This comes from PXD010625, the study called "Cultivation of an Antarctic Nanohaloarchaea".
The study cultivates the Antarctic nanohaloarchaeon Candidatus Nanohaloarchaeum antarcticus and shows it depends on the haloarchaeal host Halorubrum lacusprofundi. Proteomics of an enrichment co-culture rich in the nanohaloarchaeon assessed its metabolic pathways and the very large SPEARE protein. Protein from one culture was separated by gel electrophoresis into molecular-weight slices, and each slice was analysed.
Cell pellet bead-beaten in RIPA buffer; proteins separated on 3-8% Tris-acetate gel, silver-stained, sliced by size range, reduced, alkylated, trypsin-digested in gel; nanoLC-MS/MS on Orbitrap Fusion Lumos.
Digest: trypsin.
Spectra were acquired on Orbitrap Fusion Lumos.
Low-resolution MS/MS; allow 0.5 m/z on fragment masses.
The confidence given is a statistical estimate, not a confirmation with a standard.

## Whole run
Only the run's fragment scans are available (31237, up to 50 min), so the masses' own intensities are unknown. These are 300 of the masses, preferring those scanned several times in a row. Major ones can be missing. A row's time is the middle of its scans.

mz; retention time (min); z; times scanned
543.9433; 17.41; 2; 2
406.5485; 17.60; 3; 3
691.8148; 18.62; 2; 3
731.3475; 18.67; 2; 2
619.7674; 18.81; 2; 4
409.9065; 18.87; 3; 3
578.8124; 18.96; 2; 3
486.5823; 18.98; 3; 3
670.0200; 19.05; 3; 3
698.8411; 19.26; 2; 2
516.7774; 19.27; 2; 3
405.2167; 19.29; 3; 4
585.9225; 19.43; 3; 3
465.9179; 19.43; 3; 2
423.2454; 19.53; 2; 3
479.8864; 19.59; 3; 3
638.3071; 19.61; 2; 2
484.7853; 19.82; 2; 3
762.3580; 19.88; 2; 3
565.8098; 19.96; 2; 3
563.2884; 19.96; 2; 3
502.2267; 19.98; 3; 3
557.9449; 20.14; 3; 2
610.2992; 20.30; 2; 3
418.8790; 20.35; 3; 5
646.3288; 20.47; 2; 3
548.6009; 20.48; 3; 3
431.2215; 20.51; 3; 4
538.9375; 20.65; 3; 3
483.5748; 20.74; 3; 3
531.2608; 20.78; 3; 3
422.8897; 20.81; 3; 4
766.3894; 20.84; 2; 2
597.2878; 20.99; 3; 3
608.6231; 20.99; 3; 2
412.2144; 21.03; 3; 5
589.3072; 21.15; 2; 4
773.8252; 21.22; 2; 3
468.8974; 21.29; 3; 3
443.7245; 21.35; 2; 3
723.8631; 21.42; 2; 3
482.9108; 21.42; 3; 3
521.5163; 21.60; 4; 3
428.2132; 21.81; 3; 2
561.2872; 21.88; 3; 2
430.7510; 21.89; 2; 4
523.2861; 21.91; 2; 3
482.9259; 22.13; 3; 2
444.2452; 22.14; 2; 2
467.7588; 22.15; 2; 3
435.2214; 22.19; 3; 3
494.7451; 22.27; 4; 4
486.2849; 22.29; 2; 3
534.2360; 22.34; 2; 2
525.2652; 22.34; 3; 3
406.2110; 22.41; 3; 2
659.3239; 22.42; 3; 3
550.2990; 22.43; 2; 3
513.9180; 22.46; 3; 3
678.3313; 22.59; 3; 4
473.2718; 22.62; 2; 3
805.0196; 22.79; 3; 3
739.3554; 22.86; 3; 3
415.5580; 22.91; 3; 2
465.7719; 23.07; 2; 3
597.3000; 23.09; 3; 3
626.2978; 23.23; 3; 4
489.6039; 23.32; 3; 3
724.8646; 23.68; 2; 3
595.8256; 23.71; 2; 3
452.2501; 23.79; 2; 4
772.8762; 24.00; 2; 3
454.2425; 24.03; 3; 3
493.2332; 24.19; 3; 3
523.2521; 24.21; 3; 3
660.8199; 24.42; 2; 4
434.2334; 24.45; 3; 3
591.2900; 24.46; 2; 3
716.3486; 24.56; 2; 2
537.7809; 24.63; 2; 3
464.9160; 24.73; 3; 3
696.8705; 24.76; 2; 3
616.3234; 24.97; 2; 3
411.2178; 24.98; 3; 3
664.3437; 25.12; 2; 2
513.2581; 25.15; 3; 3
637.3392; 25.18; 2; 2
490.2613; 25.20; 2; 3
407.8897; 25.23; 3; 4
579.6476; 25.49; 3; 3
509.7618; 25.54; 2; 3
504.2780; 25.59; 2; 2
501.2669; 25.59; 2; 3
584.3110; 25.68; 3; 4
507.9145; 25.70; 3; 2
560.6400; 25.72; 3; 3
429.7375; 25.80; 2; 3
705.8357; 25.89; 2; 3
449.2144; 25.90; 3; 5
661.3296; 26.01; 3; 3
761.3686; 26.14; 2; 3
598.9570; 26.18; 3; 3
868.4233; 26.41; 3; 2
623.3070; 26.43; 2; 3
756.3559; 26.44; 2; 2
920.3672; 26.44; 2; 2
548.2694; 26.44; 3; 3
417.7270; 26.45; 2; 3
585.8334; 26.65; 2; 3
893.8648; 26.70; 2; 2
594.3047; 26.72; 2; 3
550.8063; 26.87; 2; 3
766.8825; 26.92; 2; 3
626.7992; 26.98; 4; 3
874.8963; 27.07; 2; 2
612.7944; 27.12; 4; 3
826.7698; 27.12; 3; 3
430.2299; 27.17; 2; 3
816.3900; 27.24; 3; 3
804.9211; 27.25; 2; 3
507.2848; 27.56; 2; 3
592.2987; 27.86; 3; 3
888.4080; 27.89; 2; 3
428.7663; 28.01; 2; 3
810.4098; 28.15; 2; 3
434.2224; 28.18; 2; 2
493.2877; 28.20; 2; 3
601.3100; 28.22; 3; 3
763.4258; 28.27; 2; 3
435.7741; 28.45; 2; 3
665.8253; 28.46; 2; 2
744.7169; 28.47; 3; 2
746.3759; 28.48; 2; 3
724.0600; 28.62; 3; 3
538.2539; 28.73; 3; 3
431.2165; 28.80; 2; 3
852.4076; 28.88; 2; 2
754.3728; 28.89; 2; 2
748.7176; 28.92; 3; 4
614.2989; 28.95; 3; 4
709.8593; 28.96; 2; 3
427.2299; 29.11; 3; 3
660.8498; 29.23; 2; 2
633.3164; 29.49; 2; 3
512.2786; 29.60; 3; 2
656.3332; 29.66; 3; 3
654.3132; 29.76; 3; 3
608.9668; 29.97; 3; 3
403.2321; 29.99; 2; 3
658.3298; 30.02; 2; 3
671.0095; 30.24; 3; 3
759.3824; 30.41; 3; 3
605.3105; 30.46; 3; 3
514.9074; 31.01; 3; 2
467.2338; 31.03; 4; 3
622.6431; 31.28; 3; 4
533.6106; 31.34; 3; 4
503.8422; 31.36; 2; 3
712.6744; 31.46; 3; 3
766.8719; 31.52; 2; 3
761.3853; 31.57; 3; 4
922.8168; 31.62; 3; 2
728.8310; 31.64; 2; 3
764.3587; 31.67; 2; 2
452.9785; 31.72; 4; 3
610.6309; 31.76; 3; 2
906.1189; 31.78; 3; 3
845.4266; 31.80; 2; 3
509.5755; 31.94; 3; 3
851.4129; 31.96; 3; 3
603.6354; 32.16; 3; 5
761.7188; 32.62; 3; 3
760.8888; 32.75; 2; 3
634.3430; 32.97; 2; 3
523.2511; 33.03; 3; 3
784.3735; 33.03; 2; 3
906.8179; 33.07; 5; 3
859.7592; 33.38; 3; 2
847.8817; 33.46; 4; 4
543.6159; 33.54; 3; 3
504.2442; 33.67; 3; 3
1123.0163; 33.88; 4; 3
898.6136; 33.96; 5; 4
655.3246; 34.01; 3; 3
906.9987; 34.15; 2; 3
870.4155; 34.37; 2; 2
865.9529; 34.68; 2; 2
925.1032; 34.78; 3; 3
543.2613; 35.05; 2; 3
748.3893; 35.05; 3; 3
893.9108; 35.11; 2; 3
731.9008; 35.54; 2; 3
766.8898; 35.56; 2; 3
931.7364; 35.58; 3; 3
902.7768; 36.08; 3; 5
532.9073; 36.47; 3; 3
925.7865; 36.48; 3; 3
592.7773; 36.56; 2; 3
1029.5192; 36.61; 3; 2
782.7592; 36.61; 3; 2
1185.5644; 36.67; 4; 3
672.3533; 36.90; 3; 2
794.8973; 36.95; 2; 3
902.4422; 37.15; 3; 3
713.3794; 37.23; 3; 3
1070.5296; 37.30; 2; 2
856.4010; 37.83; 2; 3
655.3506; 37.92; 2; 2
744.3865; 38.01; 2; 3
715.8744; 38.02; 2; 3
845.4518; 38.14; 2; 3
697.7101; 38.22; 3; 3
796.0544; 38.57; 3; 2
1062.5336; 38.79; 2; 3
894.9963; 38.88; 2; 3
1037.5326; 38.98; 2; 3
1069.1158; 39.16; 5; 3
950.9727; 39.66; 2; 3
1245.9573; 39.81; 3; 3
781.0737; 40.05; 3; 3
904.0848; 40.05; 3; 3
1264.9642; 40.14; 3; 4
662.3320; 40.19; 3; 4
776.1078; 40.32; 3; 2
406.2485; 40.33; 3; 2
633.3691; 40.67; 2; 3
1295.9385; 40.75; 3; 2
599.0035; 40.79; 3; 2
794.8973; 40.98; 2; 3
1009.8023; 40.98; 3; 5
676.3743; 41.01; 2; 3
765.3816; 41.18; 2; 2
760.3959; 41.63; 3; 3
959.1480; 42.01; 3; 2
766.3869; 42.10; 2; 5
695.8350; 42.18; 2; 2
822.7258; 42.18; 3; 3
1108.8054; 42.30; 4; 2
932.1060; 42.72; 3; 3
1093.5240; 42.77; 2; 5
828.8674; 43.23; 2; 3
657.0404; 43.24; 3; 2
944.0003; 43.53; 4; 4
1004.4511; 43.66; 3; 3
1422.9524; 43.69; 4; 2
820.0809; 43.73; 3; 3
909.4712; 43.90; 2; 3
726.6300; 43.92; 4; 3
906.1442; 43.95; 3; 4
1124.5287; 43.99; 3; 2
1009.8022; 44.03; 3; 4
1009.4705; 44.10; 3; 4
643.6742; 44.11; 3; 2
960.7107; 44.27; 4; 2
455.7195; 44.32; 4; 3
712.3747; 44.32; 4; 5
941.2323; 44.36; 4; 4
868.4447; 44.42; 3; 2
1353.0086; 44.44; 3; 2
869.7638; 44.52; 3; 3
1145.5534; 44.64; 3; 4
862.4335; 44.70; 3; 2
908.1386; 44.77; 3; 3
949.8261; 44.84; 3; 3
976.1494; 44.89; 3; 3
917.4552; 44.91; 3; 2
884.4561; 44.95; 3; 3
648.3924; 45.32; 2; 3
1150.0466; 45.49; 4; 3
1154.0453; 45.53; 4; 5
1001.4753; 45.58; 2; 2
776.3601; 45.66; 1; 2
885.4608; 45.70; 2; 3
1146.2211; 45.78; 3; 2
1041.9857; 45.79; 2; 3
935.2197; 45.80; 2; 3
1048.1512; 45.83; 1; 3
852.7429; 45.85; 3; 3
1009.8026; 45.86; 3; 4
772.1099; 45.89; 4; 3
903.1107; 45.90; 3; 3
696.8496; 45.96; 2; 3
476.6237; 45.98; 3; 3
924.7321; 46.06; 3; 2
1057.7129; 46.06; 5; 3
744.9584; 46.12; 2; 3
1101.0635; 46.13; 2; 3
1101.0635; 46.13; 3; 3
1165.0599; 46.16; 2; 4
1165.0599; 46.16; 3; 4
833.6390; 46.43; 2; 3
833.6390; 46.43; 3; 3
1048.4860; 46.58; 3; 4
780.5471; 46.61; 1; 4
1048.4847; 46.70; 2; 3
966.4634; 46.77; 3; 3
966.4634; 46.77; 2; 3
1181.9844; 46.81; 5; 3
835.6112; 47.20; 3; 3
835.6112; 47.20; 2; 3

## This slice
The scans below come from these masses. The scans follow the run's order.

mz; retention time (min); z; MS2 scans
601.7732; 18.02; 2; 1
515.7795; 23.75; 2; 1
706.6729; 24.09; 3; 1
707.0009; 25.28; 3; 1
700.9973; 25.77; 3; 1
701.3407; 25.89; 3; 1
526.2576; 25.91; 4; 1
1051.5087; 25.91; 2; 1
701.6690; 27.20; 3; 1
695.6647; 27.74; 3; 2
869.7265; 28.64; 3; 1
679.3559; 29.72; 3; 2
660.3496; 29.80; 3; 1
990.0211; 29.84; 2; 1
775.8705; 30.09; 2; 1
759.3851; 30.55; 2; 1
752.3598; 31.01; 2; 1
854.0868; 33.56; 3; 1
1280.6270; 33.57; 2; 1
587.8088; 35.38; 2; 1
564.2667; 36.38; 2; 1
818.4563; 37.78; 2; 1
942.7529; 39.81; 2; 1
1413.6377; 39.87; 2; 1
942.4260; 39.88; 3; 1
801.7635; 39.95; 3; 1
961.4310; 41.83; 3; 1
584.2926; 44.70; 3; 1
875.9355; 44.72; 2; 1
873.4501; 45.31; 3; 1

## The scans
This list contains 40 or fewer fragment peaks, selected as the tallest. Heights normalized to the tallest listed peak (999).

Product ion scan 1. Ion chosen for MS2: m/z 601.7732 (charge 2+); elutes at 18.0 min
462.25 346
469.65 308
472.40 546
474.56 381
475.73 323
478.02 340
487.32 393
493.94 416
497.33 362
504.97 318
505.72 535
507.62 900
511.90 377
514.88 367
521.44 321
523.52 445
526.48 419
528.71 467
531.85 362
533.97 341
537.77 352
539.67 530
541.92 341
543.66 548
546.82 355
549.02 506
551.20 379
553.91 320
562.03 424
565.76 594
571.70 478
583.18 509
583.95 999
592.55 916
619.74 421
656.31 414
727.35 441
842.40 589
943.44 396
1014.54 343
Assignment: TSATDAGHATDR
P(correct): 99%
Could also be: -
Assignments:
- 462.25: y4
- 656.31: y6
- 727.35: y7
- 842.40: y8
- 943.44: y9
- 472.40: y9++
- 1014.54: y10
- 592.55: precursor-H2O++

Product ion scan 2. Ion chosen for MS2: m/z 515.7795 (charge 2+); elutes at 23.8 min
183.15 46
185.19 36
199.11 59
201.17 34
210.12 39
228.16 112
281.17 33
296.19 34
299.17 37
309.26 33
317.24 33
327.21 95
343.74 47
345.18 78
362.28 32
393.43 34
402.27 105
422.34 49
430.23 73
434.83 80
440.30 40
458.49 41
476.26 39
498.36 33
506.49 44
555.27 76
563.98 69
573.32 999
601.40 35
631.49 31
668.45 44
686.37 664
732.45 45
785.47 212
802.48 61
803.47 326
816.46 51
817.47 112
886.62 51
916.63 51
Assignment: GSTVLPNGTGK
P(correct): 95%
Could also be: -
Assignments:
- 362.28: y4
- 476.26: y5
- 573.32: y6
- 686.37: y7
- 343.74: y7++
- 785.47: y8
- 393.43: y8++
- 886.62: y9
- 668.45: y7-H2O
- 434.83: y9-H2O++
- 228.16: b3-H2O
- 327.21: b4-H2O
- 440.30: b5-H2O
- 317.24: a4
- 430.23: a5

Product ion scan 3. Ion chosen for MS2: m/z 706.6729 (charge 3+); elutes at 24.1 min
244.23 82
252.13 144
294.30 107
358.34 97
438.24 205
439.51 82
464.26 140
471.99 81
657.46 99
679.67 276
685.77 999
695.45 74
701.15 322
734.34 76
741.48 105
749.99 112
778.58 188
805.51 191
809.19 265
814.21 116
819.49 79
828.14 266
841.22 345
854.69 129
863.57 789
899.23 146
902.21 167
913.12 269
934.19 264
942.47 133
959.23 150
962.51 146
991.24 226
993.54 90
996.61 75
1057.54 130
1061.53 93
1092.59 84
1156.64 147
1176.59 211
Assignment: HNGEPAQEVVDHGQGVAVM[Oxidation]K
P(correct): 99%
Could also be: -
Assignments:
- 294.30: y2
- 464.26: y4
- 805.51: y8
- 942.47: y9
- 471.99: y9++
- 1057.54: y10
- 1156.64: y11
- 841.22: y16++
- 934.19: y18++
- 991.24: y19++
- 252.13: b2
- 438.24: b4
- 734.34: b7
- 962.51: b9
- 1061.53: b10
- 1176.59: b11
- 657.46: b12++
- 685.77: b13++
- 749.99: b14++
- 778.58: b15++
- 828.14: b16++
- 863.57: b17++
- 913.12: b18++
- 854.69: b17-H2O++
- 701.15: precursor-H2O+++

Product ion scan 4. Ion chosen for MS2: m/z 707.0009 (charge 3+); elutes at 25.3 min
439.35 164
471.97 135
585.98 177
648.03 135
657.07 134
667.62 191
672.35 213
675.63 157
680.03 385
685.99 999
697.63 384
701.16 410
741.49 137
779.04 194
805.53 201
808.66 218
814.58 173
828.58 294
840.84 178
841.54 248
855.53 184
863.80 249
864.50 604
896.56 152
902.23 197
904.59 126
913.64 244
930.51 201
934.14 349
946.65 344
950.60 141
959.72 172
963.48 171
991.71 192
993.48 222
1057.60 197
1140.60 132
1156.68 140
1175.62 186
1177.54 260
Against scan 3, the neutral mass is about 0.98 Da heavier. Shared peaks include that scan's b15++, b16++, y8, y9++, y10, y11, y18++ and y19++.
Assignment: HN[Deamidated]GEPAQEVVDHGQGVAVM[Oxidation]K
P(correct): 95%
Could also be: -
Assignments:
- 805.53: y8
- 471.97: y9++
- 1057.60: y10
- 1156.68: y11
- 934.14: y18++
- 991.71: y19++
- 439.35: b4
- 963.48: b9
- 1177.54: b11
- 779.04: b15++
- 828.58: b16++
- 913.64: b18++
- 741.49: b14-H2O++
- 904.59: b18-H2O++
- 701.16: precursor-H2O+++

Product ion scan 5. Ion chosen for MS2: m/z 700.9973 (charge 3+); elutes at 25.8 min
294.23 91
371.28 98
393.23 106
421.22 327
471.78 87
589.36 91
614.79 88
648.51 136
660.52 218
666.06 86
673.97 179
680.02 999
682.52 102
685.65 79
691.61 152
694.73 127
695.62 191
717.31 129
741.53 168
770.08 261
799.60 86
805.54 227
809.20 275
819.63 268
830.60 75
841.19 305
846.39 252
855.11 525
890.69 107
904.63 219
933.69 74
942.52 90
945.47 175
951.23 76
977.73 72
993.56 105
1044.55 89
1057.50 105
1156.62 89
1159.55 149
Against scan 3, this peptide measures about 17.03 Da lighter. Shared peaks include that scan's y2, y8, y9, y9++, y10, y11 and y16++. Moved by the same mass: scan 3's b4 to 421.22, b7 to 717.31, b9 to 945.47, b10 to 1044.55, b11 to 1159.55.
Assignment: HN[Ammonia-loss]GEPAQEVVDHGQGVAVM[Oxidation]K
P(correct): 70%
Could also be: -
Assignments:
- 294.23: y2
- 393.23: y3
- 805.54: y8
- 942.52: y9
- 471.78: y9++
- 1057.50: y10
- 1156.62: y11
- 841.19: y16++
- 421.22: b4
- 589.36: b6
- 717.31: b7
- 846.39: b8
- 945.47: b9
- 1044.55: b10
- 1159.55: b11
- 741.53: b14++
- 770.08: b15++
- 819.63: b16++
- 855.11: b17++
- 904.63: b18++

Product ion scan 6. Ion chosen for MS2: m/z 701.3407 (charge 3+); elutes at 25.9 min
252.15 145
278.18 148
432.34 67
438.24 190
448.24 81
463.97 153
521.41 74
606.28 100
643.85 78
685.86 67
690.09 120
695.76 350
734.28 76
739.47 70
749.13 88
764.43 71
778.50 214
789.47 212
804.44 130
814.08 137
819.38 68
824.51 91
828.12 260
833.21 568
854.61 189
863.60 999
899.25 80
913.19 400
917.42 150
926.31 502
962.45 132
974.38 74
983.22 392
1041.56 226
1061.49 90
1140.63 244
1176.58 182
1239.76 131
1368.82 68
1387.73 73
Relative to scan 3, the neutral mass is about 16.00 Da lighter. The peaks in common include that scan's b9, b10, b11, b13++, b15++, b16++, b17++ and b18++. Shifted by that mass, divided by the ion's charge: scan 3's y2 to 278.18, y4 to 448.24, y8 to 789.47, y9++ to 463.97, y10 to 1041.56.
Assignment: HNGEPAQEVVDHGQGVAVMK
P(correct): 99%
Could also be: -
Assignments:
- 278.18: y2
- 448.24: y4
- 789.47: y8
- 463.97: y9++
- 1041.56: y10
- 521.41: y10++
- 1140.63: y11
- 1239.76: y12
- 1368.82: y13
- 749.13: y14++
- 833.21: y16++
- 926.31: y18++
- 983.22: y19++
- 252.15: b2
- 438.24: b4
- 606.28: b6
- 734.28: b7
- 432.34: b8++
- 962.45: b9
- 1061.49: b10
- 1176.58: b11
- 685.86: b13++
- 778.50: b15++
- 828.12: b16++
- 863.60: b17++
- 913.19: b18++
- 854.61: b17-H2O++
- 695.76: precursor-H2O+++

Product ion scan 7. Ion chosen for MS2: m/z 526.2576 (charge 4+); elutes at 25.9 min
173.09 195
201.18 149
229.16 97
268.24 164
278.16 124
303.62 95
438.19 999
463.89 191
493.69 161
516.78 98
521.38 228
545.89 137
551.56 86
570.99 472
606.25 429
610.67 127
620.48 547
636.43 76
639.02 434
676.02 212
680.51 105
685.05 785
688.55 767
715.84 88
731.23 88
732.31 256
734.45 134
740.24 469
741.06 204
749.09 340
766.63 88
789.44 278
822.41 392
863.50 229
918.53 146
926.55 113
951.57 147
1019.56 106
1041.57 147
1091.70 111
The same neutral mass as scan 6, at another charge and at about the same time. The peaks in common include scan 6's b6, b7, y2, y8, y9++, y10, y10++ and y14++.
Assignment: HNGEPAQEVVDHGQGVAVMK
P(correct): 99%
Could also be: -
Assignments:
- 278.16: y2
- 732.31: y7
- 789.44: y8
- 926.55: y9
- 463.89: y9++
- 1041.57: y10
- 521.38: y10++
- 570.99: y11++
- 620.48: y12++
- 685.05: y13++
- 749.09: y14++
- 438.19: b4
- 268.24: b5++
- 606.25: b6
- 303.62: b6++
- 734.45: b7
- 676.02: y13-H2O++
- 863.50: b17++ or b8

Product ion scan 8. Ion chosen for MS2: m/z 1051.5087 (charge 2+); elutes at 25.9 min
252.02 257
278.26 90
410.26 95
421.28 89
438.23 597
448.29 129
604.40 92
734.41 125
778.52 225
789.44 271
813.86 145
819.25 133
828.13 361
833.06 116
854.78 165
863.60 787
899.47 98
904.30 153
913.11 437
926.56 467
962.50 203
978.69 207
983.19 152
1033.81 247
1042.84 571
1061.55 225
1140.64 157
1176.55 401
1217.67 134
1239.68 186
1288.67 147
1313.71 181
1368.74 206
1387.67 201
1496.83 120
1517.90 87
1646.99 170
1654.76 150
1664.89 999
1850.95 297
Same neutral mass as scan 7, at another charge and at about the same time. Recurring here: that scan's b4, b7, y2, y8 and y9.
Assignment: HNGEPAQEVVDHGQGVAVMK
P(correct): 99%
Could also be: -
Assignments:
- 278.26: y2
- 448.29: y4
- 604.40: y6
- 789.44: y8
- 926.56: y9
- 1140.64: y11
- 1239.68: y12
- 1368.74: y13
- 1496.83: y14
- 1664.89: y16
- 833.06: y16++
- 1850.95: y18
- 983.19: y19++
- 252.02: b2
- 438.23: b4
- 734.41: b7
- 962.50: b9
- 1061.55: b10
- 1176.55: b11
- 1313.71: b12
- 778.52: b15++
- 1654.76: b16
- 828.13: b16++
- 913.11: b18++
- 978.69: b19++
- 421.28: b4-NH3
- 410.26: a4
- 863.60: b17++ or b8
- 1042.84: precursor-H2O++

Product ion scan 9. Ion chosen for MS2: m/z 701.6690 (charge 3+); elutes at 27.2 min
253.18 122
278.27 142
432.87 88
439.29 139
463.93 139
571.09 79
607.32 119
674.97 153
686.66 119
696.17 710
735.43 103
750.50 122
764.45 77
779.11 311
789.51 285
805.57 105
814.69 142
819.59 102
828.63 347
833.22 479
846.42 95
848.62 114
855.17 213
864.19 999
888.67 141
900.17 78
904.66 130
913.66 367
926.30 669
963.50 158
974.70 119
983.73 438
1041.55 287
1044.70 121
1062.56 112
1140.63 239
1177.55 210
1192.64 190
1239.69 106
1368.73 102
Against scan 8, this peptide measures about 0.98 Da heavier. Recurring here: that scan's y2, y8, y11, y12, y13 and y16++.
Assignment: HN[Deamidated]GEPAQEVVDHGQGVAVMK
P(correct): 98%
Could also be: -
Assignments:
- 278.27: y2
- 789.51: y8
- 463.93: y9++
- 1041.55: y10
- 1140.63: y11
- 571.09: y11++
- 1239.69: y12
- 1368.73: y13
- 833.22: y16++
- 926.30: y18++
- 983.73: y19++
- 253.18: b2
- 439.29: b4
- 607.32: b6
- 735.43: b7
- 432.87: b8++
- 963.50: b9
- 1062.56: b10
- 1177.55: b11
- 686.66: b13++
- 750.50: b14++
- 779.11: b15++
- 828.63: b16++
- 864.19: b17++
- 913.66: b18++
- 888.67: y17-H2O++
- 974.70: y19-H2O++
- 846.42: b8-H2O
- 819.59: b16-H2O++
- 855.17: b17-H2O++
- 904.66: b18-H2O++

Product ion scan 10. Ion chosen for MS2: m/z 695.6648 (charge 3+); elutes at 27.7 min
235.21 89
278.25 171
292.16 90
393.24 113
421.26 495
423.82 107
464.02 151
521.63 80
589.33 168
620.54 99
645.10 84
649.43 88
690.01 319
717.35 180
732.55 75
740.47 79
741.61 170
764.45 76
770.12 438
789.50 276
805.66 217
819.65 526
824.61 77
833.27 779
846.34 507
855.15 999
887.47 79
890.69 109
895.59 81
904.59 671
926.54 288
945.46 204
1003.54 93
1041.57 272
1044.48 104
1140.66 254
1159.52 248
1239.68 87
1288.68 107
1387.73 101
Against scan 6, this peptide measures about 17.03 Da lighter. Shared peaks include that scan's y2, y8, y9++, y10, y10++, y11, y12 and y16++. Moved by the same mass, divided by the ion's charge: that scan's b2 to 235.21, b4 to 421.26, b6 to 589.33, b7 to 717.35, b8++ to 423.82.
Assignment: HN[Ammonia-loss]GEPAQEVVDHGQGVAVMK
P(correct): 70%
Could also be: -
Assignments:
- 278.25: y2
- 732.55: y7
- 789.50: y8
- 926.54: y9
- 464.02: y9++
- 1041.57: y10
- 521.63: y10++
- 1140.66: y11
- 1239.68: y12
- 620.54: y12++
- 833.27: y16++
- 235.21: b2
- 292.16: b3
- 421.26: b4
- 589.33: b6
- 717.35: b7
- 846.34: b8
- 423.82: b8++
- 945.46: b9
- 1044.48: b10
- 1159.52: b11
- 741.61: b14++
- 770.12: b15++
- 819.65: b16++
- 855.15: b17++
- 904.59: b18++
- 895.59: b18-H2O++
- 393.24: a4
- 690.01: precursor-H2O+++

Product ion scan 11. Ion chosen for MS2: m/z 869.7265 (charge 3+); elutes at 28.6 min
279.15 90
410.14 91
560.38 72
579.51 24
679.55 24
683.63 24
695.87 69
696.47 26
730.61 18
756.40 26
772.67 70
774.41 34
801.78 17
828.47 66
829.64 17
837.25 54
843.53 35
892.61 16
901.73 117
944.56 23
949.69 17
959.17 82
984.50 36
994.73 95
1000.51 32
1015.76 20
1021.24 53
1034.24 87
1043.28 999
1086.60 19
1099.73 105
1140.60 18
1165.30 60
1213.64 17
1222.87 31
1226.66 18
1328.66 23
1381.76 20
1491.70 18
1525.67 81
Assignment: YDMLPADEEGEAEGRTPADNATVR
P(correct): 99%
Could also be: -
Assignments:
- 560.38: y5
- 843.53: y8
- 944.56: y9
- 579.51: y11++
- 679.55: y13++
- 772.67: y15++
- 837.25: y16++
- 901.73: y17++
- 959.17: y18++
- 994.73: y19++
- 1043.28: y20++
- 695.87: y20+++
- 1099.73: y21++
- 1165.30: y22++
- 1222.87: y23++
- 279.15: b2
- 410.14: b3
- 1525.67: y15-H2O
- 1034.24: y20-H2O++

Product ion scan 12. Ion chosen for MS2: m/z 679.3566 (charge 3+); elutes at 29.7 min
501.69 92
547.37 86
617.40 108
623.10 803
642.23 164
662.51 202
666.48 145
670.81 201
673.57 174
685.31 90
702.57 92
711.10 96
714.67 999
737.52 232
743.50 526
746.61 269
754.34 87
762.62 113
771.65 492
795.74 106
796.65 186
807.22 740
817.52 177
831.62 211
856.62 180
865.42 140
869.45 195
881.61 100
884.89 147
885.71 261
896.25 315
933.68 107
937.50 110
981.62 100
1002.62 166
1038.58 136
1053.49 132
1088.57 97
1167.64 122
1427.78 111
Assignment: LGPGVANPYETH[Carbamidomethyl]PVTLASR
P(correct): 85%
Could also be: LGPGVANPYE[Carbamidomethyl]THPVTLASR - 5%
These differ only in where the modification sits.
Assignments (top candidate):
- 547.37: y5
- 743.50: y7
- 937.50: y8
- 1038.58: y9
- 1167.64: y10
- 1427.78: y12
- 714.67: y12++
- 771.65: y13++
- 807.22: y14++
- 856.62: y15++
- 884.89: y16++
- 933.68: y17++
- 623.10: y17+++
- 869.45: b9
- 795.74: b15++
- 762.62: y13-H2O++
- 673.57: precursor-H2O+++

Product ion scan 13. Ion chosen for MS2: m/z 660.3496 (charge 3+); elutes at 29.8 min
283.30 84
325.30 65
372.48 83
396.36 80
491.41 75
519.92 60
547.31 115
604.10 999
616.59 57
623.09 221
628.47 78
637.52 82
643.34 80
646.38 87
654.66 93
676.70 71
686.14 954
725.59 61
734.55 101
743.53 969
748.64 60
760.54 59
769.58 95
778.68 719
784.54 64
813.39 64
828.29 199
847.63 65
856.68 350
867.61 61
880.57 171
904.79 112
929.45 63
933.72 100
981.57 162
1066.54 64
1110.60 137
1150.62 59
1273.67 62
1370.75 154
Compared with scan 12, this peptide measures about 57.02 Da lighter. The peaks in common include scan 12's y5 and y7. Shifted by that mass, divided by the ion's charge: scan 12's y8 to 880.57, y9 to 981.57, y10 to 1110.60, y12 to 1370.75, y12++ to 686.14.
Assignment: LGPGVANPYETHPVTLASR
P(correct): 99%
Could also be: -
Assignments:
- 547.31: y5
- 646.38: y6
- 743.53: y7
- 372.48: y7++
- 880.57: y8
- 981.57: y9
- 1110.60: y10
- 1273.67: y11
- 637.52: y11++
- 1370.75: y12
- 686.14: y12++
- 778.68: y14++
- 828.29: y15++
- 856.68: y16++
- 904.79: y17++
- 604.10: y17+++
- 933.72: y18++
- 623.09: y18+++
- 325.30: b4
- 725.59: y7-H2O
- 769.58: y14-H2O++
- 847.63: y16-H2O++
- 396.36: a5
- 654.66: precursor-H2O+++

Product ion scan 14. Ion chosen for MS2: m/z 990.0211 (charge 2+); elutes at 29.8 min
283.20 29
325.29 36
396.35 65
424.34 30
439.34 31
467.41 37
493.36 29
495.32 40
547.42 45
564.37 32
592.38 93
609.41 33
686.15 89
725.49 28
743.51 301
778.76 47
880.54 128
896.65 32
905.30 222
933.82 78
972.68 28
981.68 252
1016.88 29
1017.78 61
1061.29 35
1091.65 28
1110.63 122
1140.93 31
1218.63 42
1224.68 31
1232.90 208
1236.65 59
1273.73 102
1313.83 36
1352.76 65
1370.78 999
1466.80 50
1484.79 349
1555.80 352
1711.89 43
Same neutral mass as scan 13, in a different charge state and at about the same time. Recurring here: scan 13's y5, y7, y8, y10, y11, y12, y12++ and y18++.
Assignment: LGPGVANPYETHPVTLASR
P(correct): 99%
Could also be: -
Assignments:
- 547.42: y5
- 743.51: y7
- 880.54: y8
- 1110.63: y10
- 1273.73: y11
- 1370.78: y12
- 686.15: y12++
- 1484.79: y13
- 1555.80: y14
- 1711.89: y16
- 905.30: y17++
- 933.82: y18++
- 325.29: b4
- 424.34: b5
- 495.32: b6
- 609.41: b7
- 1236.65: b12
- 725.49: y7-H2O
- 1352.76: y12-H2O
- 1466.80: y13-H2O
- 592.38: b7-NH3
- 1218.63: b12-H2O
- 396.35: a5
- 467.41: a6

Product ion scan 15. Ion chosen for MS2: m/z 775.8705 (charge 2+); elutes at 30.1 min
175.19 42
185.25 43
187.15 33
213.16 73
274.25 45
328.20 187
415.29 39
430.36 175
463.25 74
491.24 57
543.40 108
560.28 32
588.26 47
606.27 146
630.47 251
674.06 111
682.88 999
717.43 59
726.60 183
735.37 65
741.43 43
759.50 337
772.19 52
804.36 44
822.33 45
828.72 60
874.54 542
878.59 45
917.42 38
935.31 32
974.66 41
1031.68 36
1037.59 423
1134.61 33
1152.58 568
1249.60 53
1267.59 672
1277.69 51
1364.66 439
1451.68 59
Assignment: VSPDDYDESIGVVR
P(correct): 99%
Could also be: -
Assignments:
- 175.19: y1
- 274.25: y2
- 430.36: y4
- 543.40: y5
- 630.47: y6
- 759.50: y7
- 874.54: y8
- 1037.59: y9
- 1152.58: y10
- 1267.59: y11
- 1364.66: y12
- 682.88: y12++
- 1451.68: y13
- 726.60: y13++
- 187.15: b2
- 1277.69: b12
- 741.43: y7-H2O
- 1134.61: y10-H2O
- 674.06: y12-H2O++
- 717.43: y13-H2O++

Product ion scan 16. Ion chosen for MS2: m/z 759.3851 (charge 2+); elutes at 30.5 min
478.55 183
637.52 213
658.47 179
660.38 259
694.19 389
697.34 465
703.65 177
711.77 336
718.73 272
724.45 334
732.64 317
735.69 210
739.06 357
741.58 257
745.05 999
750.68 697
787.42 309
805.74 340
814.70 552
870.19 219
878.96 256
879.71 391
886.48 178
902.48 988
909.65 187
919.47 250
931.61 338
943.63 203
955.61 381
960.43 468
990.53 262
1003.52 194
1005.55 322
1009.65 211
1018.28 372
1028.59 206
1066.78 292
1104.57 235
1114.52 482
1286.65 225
Assignment: unidentified

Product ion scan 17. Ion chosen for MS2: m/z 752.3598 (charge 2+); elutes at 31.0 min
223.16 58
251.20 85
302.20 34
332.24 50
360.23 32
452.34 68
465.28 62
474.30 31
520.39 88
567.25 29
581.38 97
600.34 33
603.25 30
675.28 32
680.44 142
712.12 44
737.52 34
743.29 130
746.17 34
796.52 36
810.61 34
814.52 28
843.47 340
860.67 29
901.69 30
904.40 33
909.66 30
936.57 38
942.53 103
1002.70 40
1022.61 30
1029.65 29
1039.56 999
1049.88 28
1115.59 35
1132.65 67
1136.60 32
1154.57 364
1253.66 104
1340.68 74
Assignment: YSVDPVYVEGGYR
P(correct): 99%
Could also be: -
Assignments:
- 452.34: y4
- 581.38: y5
- 680.44: y6
- 843.47: y7
- 942.53: y8
- 1039.56: y9
- 520.39: y9++
- 1154.57: y10
- 1253.66: y11
- 1340.68: y12
- 251.20: b2
- 465.28: b4
- 1022.61: y9-NH3
- 1136.60: y10-H2O
- 332.24: b3-H2O
- 223.16: a2
- 796.52: a7
- 743.29: precursor-H2O++

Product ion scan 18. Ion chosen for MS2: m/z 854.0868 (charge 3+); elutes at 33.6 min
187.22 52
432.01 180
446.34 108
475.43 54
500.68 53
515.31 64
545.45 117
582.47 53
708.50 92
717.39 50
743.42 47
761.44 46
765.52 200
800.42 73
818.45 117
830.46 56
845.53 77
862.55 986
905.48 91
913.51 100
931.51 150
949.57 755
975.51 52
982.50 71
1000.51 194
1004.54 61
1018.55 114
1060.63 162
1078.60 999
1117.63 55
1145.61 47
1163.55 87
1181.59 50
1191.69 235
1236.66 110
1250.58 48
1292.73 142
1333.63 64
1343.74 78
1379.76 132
Assignment: AVSQESDTLSYSTIESPGYVGTIR
P(correct): 99%
Could also be: -
Assignments:
- 446.34: y4
- 545.45: y5
- 708.50: y6
- 765.52: y7
- 862.55: y8
- 432.01: y8++
- 949.57: y9
- 475.43: y9++
- 1078.60: y10
- 1191.69: y11
- 1292.73: y12
- 1379.76: y13
- 515.31: b5
- 717.39: b7
- 818.45: b8
- 931.51: b9
- 1018.55: b10
- 1181.59: b11
- 845.53: y8-NH3
- 1060.63: y10-H2O
- 800.42: b8-H2O
- 1000.51: b10-H2O
- 1163.55: b11-H2O
- 1250.58: b12-H2O
- 913.51: b9-H2O or y17-H2O++

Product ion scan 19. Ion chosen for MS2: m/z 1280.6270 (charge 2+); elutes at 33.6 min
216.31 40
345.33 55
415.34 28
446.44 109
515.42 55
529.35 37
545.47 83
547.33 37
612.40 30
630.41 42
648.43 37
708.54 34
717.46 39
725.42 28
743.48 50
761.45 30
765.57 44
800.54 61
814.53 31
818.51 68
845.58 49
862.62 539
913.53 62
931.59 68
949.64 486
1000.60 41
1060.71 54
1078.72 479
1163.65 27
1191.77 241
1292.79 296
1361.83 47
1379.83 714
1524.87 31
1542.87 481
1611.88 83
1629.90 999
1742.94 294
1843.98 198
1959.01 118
Same neutral mass as scan 18, at another charge and at about the same time. Shared peaks include that scan's y6, y7, y8, y9, y10, y11, y12 and y13.
Assignment: AVSQESDTLSYSTIESPGYVGTIR
P(correct): 99%
Could also be: -
Assignments:
- 446.44: y4
- 545.47: y5
- 708.54: y6
- 765.57: y7
- 862.62: y8
- 949.64: y9
- 1078.72: y10
- 1191.77: y11
- 1292.79: y12
- 1379.83: y13
- 1542.87: y14
- 1629.90: y15
- 1742.94: y16
- 1843.98: y17
- 1959.01: y18
- 515.42: b5
- 717.46: b7
- 818.51: b8
- 1611.88: b15
- 845.58: y8-NH3
- 1060.71: y10-H2O
- 1361.83: y13-H2O
- 1524.87: y14-H2O
- 800.54: b8-H2O
- 913.53: b9-H2O
- 1000.60: b10-H2O
- 1163.65: b11-H2O

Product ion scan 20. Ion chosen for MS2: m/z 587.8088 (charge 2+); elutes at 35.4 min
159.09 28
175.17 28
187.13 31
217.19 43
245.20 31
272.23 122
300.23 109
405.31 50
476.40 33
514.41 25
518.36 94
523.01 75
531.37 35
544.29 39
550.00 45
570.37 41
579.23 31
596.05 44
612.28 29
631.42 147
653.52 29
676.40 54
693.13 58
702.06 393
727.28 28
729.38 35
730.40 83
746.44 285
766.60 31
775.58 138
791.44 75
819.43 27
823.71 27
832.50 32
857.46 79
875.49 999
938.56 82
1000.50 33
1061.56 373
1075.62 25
Assignment: IWEDLLTER
P(correct): 99%
Could also be: -
Assignments:
- 175.17: y1
- 405.31: y3
- 518.36: y4
- 631.42: y5
- 746.44: y6
- 875.49: y7
- 1061.56: y8
- 531.37: y8++
- 300.23: b2
- 544.29: b4
- 1000.50: b8
- 729.38: y6-NH3
- 857.46: y7-H2O
- 272.23: a2
- 159.09: immonium W

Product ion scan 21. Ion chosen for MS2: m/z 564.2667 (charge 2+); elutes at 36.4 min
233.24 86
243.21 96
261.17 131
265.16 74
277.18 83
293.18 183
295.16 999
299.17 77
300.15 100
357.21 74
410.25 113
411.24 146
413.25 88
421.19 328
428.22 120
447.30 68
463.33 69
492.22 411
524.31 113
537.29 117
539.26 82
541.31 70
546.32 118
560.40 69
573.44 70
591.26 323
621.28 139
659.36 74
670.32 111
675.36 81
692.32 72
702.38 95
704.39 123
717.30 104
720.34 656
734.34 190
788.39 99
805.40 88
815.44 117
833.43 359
Assignment: YEQAVELFE
P(correct): 99%
Could also be: -
Assignments:
- 295.16: y2
- 537.29: y4
- 293.18: b2
- 421.19: b3
- 492.22: b4
- 591.26: b5
- 720.34: b6
- 833.43: b7
- 277.18: y2-H2O
- 573.44: b5-H2O
- 702.38: b6-H2O
- 815.44: b7-H2O
- 265.16: a2
- 692.32: a6
- 805.40: a7

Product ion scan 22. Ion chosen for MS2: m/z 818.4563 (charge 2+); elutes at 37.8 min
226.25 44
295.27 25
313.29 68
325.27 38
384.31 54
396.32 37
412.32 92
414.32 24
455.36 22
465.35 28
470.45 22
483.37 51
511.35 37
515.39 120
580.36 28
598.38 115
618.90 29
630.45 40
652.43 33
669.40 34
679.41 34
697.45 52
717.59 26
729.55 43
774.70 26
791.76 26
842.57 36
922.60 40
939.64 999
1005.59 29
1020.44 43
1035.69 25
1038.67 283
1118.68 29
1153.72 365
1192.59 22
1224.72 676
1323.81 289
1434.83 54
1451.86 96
Assignment: SPQVADVPIVDNIIR
P(correct): 99%
Could also be: -
Assignments:
- 515.39: y4
- 630.45: y5
- 729.55: y6
- 842.57: y7
- 939.64: y8
- 470.45: y8++
- 1038.67: y9
- 1153.72: y10
- 1224.72: y11
- 1323.81: y12
- 1451.86: y13
- 313.29: b3
- 412.32: b4
- 483.37: b5
- 598.38: b6
- 697.45: b7
- 922.60: y8-NH3
- 1434.83: y13-NH3
- 717.59: y13-H2O++
- 295.27: b3-H2O
- 465.35: b5-H2O
- 580.36: b6-H2O
- 679.41: b7-H2O
- 455.36: a5
- 669.40: a7

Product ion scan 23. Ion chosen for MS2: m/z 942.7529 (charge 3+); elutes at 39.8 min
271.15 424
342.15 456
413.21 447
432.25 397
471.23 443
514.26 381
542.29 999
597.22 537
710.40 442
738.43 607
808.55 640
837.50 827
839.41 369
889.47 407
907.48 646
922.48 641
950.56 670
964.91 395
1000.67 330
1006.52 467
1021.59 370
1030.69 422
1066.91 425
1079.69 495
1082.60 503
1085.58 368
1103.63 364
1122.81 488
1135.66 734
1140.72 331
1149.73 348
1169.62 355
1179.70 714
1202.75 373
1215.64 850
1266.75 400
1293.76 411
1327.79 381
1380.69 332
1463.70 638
Assignment: AAGAAAEPVVLEGDETYVLEN[Deamidated]EFGSDGD
P(correct): 85%
Could also be: -
Assignments:
- 597.22: y6
- 271.15: b4
- 342.15: b5
- 413.21: b6
- 542.29: b7
- 738.43: b9
- 837.50: b10
- 950.56: b11
- 1079.69: b12
- 1380.69: b15

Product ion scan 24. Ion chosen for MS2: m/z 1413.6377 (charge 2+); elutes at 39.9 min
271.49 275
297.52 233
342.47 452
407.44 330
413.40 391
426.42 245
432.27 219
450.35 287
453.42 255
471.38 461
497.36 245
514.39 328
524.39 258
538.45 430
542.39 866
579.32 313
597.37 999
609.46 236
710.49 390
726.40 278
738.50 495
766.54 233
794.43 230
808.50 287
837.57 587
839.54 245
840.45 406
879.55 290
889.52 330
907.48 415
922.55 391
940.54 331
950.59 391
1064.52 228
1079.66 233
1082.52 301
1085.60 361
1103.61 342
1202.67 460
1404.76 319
Assignment: AAGAAAEPVVLEGDETYVLENEFGSDGD selected as M+1
P(correct): 90%
Could also be: -
Assignments:
- 450.35: y5
- 597.37: y6
- 726.40: y7
- 840.45: y8
- 1082.52: y10
- 342.47: b5
- 413.40: b6
- 542.39: b7
- 738.50: b9
- 837.57: b10
- 950.59: b11
- 1079.66: b12
- 432.27: y5-H2O
- 579.32: y6-H2O
- 1064.52: y10-H2O
- 524.39: b7-H2O
- 514.39: a7
- 710.49: a9

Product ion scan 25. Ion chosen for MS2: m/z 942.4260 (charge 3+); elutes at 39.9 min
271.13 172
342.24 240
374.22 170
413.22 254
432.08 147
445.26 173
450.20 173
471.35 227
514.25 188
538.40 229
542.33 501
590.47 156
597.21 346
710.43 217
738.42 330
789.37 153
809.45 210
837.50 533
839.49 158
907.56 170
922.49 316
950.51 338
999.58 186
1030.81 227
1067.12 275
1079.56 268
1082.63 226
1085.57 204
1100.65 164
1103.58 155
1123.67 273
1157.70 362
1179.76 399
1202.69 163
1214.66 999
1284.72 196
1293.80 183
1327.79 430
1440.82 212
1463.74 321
Compared with scan 23, this peptide measures about 0.98 Da lighter. Recurring here: that scan's b5, b6, b7, b9, b10, b11, b12 and y6.
Assignment: AAGAAAEPVVLEGDETYVLENEFGSDGD
P(correct): 90%
Could also be: -
Assignments:
- 450.20: y5
- 597.21: y6
- 1082.63: y10
- 271.13: b4
- 342.24: b5
- 413.22: b6
- 542.33: b7
- 738.42: b9
- 837.50: b10
- 950.51: b11
- 1079.56: b12
- 432.08: y5-H2O
- 1463.74: b16-H2O
- 1179.76: b23-H2O++
- 514.25: a7
- 710.43: a9
- 809.45: a10

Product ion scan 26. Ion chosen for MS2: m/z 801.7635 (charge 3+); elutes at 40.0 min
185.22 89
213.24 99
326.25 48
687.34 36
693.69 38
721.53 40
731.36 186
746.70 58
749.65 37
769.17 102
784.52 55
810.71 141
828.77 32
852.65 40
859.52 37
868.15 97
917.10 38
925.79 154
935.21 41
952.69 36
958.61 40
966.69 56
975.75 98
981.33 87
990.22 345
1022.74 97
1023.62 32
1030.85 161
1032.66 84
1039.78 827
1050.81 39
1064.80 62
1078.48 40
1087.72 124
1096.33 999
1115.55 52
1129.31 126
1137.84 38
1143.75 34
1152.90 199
Assignment: VLIVEDDERLAELTRDFLEK
P(correct): 90%
Could also be: -
Assignments:
- 810.71: y13++
- 990.22: y16++
- 1039.78: y17++
- 693.69: y17+++
- 1096.33: y18++
- 731.36: y18+++
- 1152.90: y19++
- 769.17: y19+++
- 213.24: b2
- 784.52: b7
- 1064.80: b18++
- 1129.31: b19++
- 981.33: y16-H2O++
- 1030.85: y17-H2O++
- 1143.75: y19-H2O++
- 185.22: a2
- 868.15: y14++ or b15-H2O++
- 925.79: y15++ or b16-H2O++

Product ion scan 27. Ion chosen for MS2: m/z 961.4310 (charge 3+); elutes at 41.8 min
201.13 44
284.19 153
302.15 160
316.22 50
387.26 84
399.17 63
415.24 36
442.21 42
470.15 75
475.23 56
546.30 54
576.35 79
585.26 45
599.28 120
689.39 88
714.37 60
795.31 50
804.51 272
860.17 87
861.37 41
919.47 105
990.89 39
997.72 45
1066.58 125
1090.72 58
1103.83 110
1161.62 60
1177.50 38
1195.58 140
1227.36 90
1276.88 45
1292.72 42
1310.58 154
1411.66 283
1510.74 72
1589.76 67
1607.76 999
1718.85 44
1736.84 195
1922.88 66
Assignment: VSDIFDPDAWEPVTDEFDDITYHR
P(correct): 99%
Could also be: -
Assignments:
- 475.23: y3
- 576.35: y4
- 689.39: y5
- 919.47: y7
- 1066.58: y8
- 1195.58: y9
- 1310.58: y10
- 1411.66: y11
- 1510.74: y12
- 1607.76: y13
- 1736.84: y14
- 1922.88: y15
- 997.72: y16++
- 1103.83: y18++
- 302.15: b3
- 415.24: b4
- 1177.50: y9-H2O
- 1292.72: y10-H2O
- 1589.76: y13-H2O
- 1718.85: y14-H2O
- 860.17: y14-H2O++
- 284.19: b3-H2O
- 387.26: a4
- 804.51: y6 or y13++

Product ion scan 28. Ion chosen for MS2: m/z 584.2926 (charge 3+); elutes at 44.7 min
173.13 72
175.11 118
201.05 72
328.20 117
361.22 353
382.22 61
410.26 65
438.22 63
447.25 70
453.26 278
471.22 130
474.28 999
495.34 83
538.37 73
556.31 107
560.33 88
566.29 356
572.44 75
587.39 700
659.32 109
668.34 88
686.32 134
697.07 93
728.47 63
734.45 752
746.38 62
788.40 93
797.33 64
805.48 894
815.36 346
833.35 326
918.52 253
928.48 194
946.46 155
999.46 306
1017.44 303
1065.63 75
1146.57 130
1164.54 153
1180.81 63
Assignment: AEGTPDDFLAFLIADR
P(correct): 99%
Could also be: -
Assignments:
- 175.11: y1
- 361.22: y3
- 474.28: y4
- 587.39: y5
- 734.45: y6
- 805.48: y7
- 918.52: y8
- 1065.63: y9
- 1180.81: y10
- 697.07: y12++
- 201.05: b2
- 686.32: b7
- 833.35: b8
- 946.46: b9
- 1017.44: b10
- 1164.54: b11
- 438.22: b5-H2O
- 668.34: b7-H2O
- 815.36: b8-H2O
- 928.48: b9-H2O
- 999.46: b10-H2O
- 1146.57: b11-H2O
- 173.13: a2
- 788.40: y7-NH3 or b15++

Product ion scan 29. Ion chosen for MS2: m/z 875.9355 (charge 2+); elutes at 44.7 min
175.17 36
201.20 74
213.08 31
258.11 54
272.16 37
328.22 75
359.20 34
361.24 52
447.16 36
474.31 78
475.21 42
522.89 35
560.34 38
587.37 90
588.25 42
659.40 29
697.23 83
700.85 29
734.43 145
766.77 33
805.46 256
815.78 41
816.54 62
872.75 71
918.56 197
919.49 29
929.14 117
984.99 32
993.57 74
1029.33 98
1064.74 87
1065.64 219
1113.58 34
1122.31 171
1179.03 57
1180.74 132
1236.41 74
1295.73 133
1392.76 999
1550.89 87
Same neutral mass as scan 28, at another charge and at about the same time. The peaks in common include that scan's y4, y5, y6, y7, y8, y9, y10 and y12++.
Assignment: AEGTPDDFLAFLIADR
P(correct): 99%
Could also be: -
Assignments:
- 175.17: y1
- 361.24: y3
- 474.31: y4
- 587.37: y5
- 734.43: y6
- 805.46: y7
- 918.56: y8
- 1065.64: y9
- 1180.74: y10
- 1295.73: y11
- 1392.76: y12
- 697.23: y12++
- 1550.89: y14
- 201.20: b2
- 258.11: b3
- 359.20: b4
- 272.16: y2-H2O
- 588.25: y5 isotope
- 919.49: y8 isotope

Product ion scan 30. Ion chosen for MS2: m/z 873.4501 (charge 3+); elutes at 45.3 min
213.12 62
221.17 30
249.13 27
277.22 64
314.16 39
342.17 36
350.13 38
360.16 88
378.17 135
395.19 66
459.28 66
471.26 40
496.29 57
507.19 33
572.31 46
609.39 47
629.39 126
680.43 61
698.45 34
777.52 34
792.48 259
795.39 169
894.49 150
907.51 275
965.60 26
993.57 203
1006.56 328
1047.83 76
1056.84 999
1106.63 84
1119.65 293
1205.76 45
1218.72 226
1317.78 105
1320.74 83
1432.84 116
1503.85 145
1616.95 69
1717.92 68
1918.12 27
Assignment: [Acetyl]-STFEPPAETLADVVLVDYGLGNLR
P(correct): 99%
Could also be: -
Assignments:
- 459.28: y4
- 572.31: y5
- 629.39: y6
- 792.48: y7
- 907.51: y8
- 1006.56: y9
- 1119.65: y10
- 1218.72: y11
- 1317.78: y12
- 1432.84: y13
- 1503.85: y14
- 1616.95: y15
- 1717.92: y16
- 1918.12: y18
- 1056.84: y20++
- 378.17: b3
- 507.19: b4
- 1047.83: y20-H2O++
- 213.12: b2-H2O
- 360.16: b3-H2O
- 350.13: a3

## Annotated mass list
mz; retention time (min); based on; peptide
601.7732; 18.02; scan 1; TSATDAGHATDR
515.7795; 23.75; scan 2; GSTVLPNGTGK
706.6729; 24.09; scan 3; HNGEPAQEVVDHGQGVAVM[Oxidation]K
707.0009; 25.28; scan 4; HN[Deamidated]GEPAQEVVDHGQGVAVM[Oxidation]K
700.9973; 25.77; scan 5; HN[Ammonia-loss]GEPAQEVVDHGQGVAVM[Oxidation]K (uncertain)
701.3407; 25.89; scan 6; HNGEPAQEVVDHGQGVAVMK
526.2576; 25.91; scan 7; HNGEPAQEVVDHGQGVAVMK
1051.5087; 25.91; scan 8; HNGEPAQEVVDHGQGVAVMK
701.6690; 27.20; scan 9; HN[Deamidated]GEPAQEVVDHGQGVAVMK
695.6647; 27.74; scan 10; HN[Ammonia-loss]GEPAQEVVDHGQGVAVMK (uncertain)
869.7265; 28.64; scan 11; YDMLPADEEGEAEGRTPADNATVR
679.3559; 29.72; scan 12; LGPGVANPYETH[Carbamidomethyl]PVTLASR (site uncertain)
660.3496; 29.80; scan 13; LGPGVANPYETHPVTLASR
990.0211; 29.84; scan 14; LGPGVANPYETHPVTLASR
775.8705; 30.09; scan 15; VSPDDYDESIGVVR
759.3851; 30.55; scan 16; no label
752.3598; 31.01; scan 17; YSVDPVYVEGGYR
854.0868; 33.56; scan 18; AVSQESDTLSYSTIESPGYVGTIR
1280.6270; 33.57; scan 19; AVSQESDTLSYSTIESPGYVGTIR
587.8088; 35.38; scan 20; IWEDLLTER
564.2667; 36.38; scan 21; YEQAVELFE
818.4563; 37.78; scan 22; SPQVADVPIVDNIIR
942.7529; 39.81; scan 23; AAGAAAEPVVLEGDETYVLEN[Deamidated]EFGSDGD
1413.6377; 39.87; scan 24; AAGAAAEPVVLEGDETYVLENEFGSDGD selected as M+1
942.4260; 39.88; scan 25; AAGAAAEPVVLEGDETYVLENEFGSDGD
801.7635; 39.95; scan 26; VLIVEDDERLAELTRDFLEK
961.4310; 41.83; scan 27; VSDIFDPDAWEPVTDEFDDITYHR
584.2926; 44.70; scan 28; AEGTPDDFLAFLIADR
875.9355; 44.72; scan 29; AEGTPDDFLAFLIADR
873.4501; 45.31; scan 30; [Acetyl]-STFEPPAETLADVVLVDYGLGNLR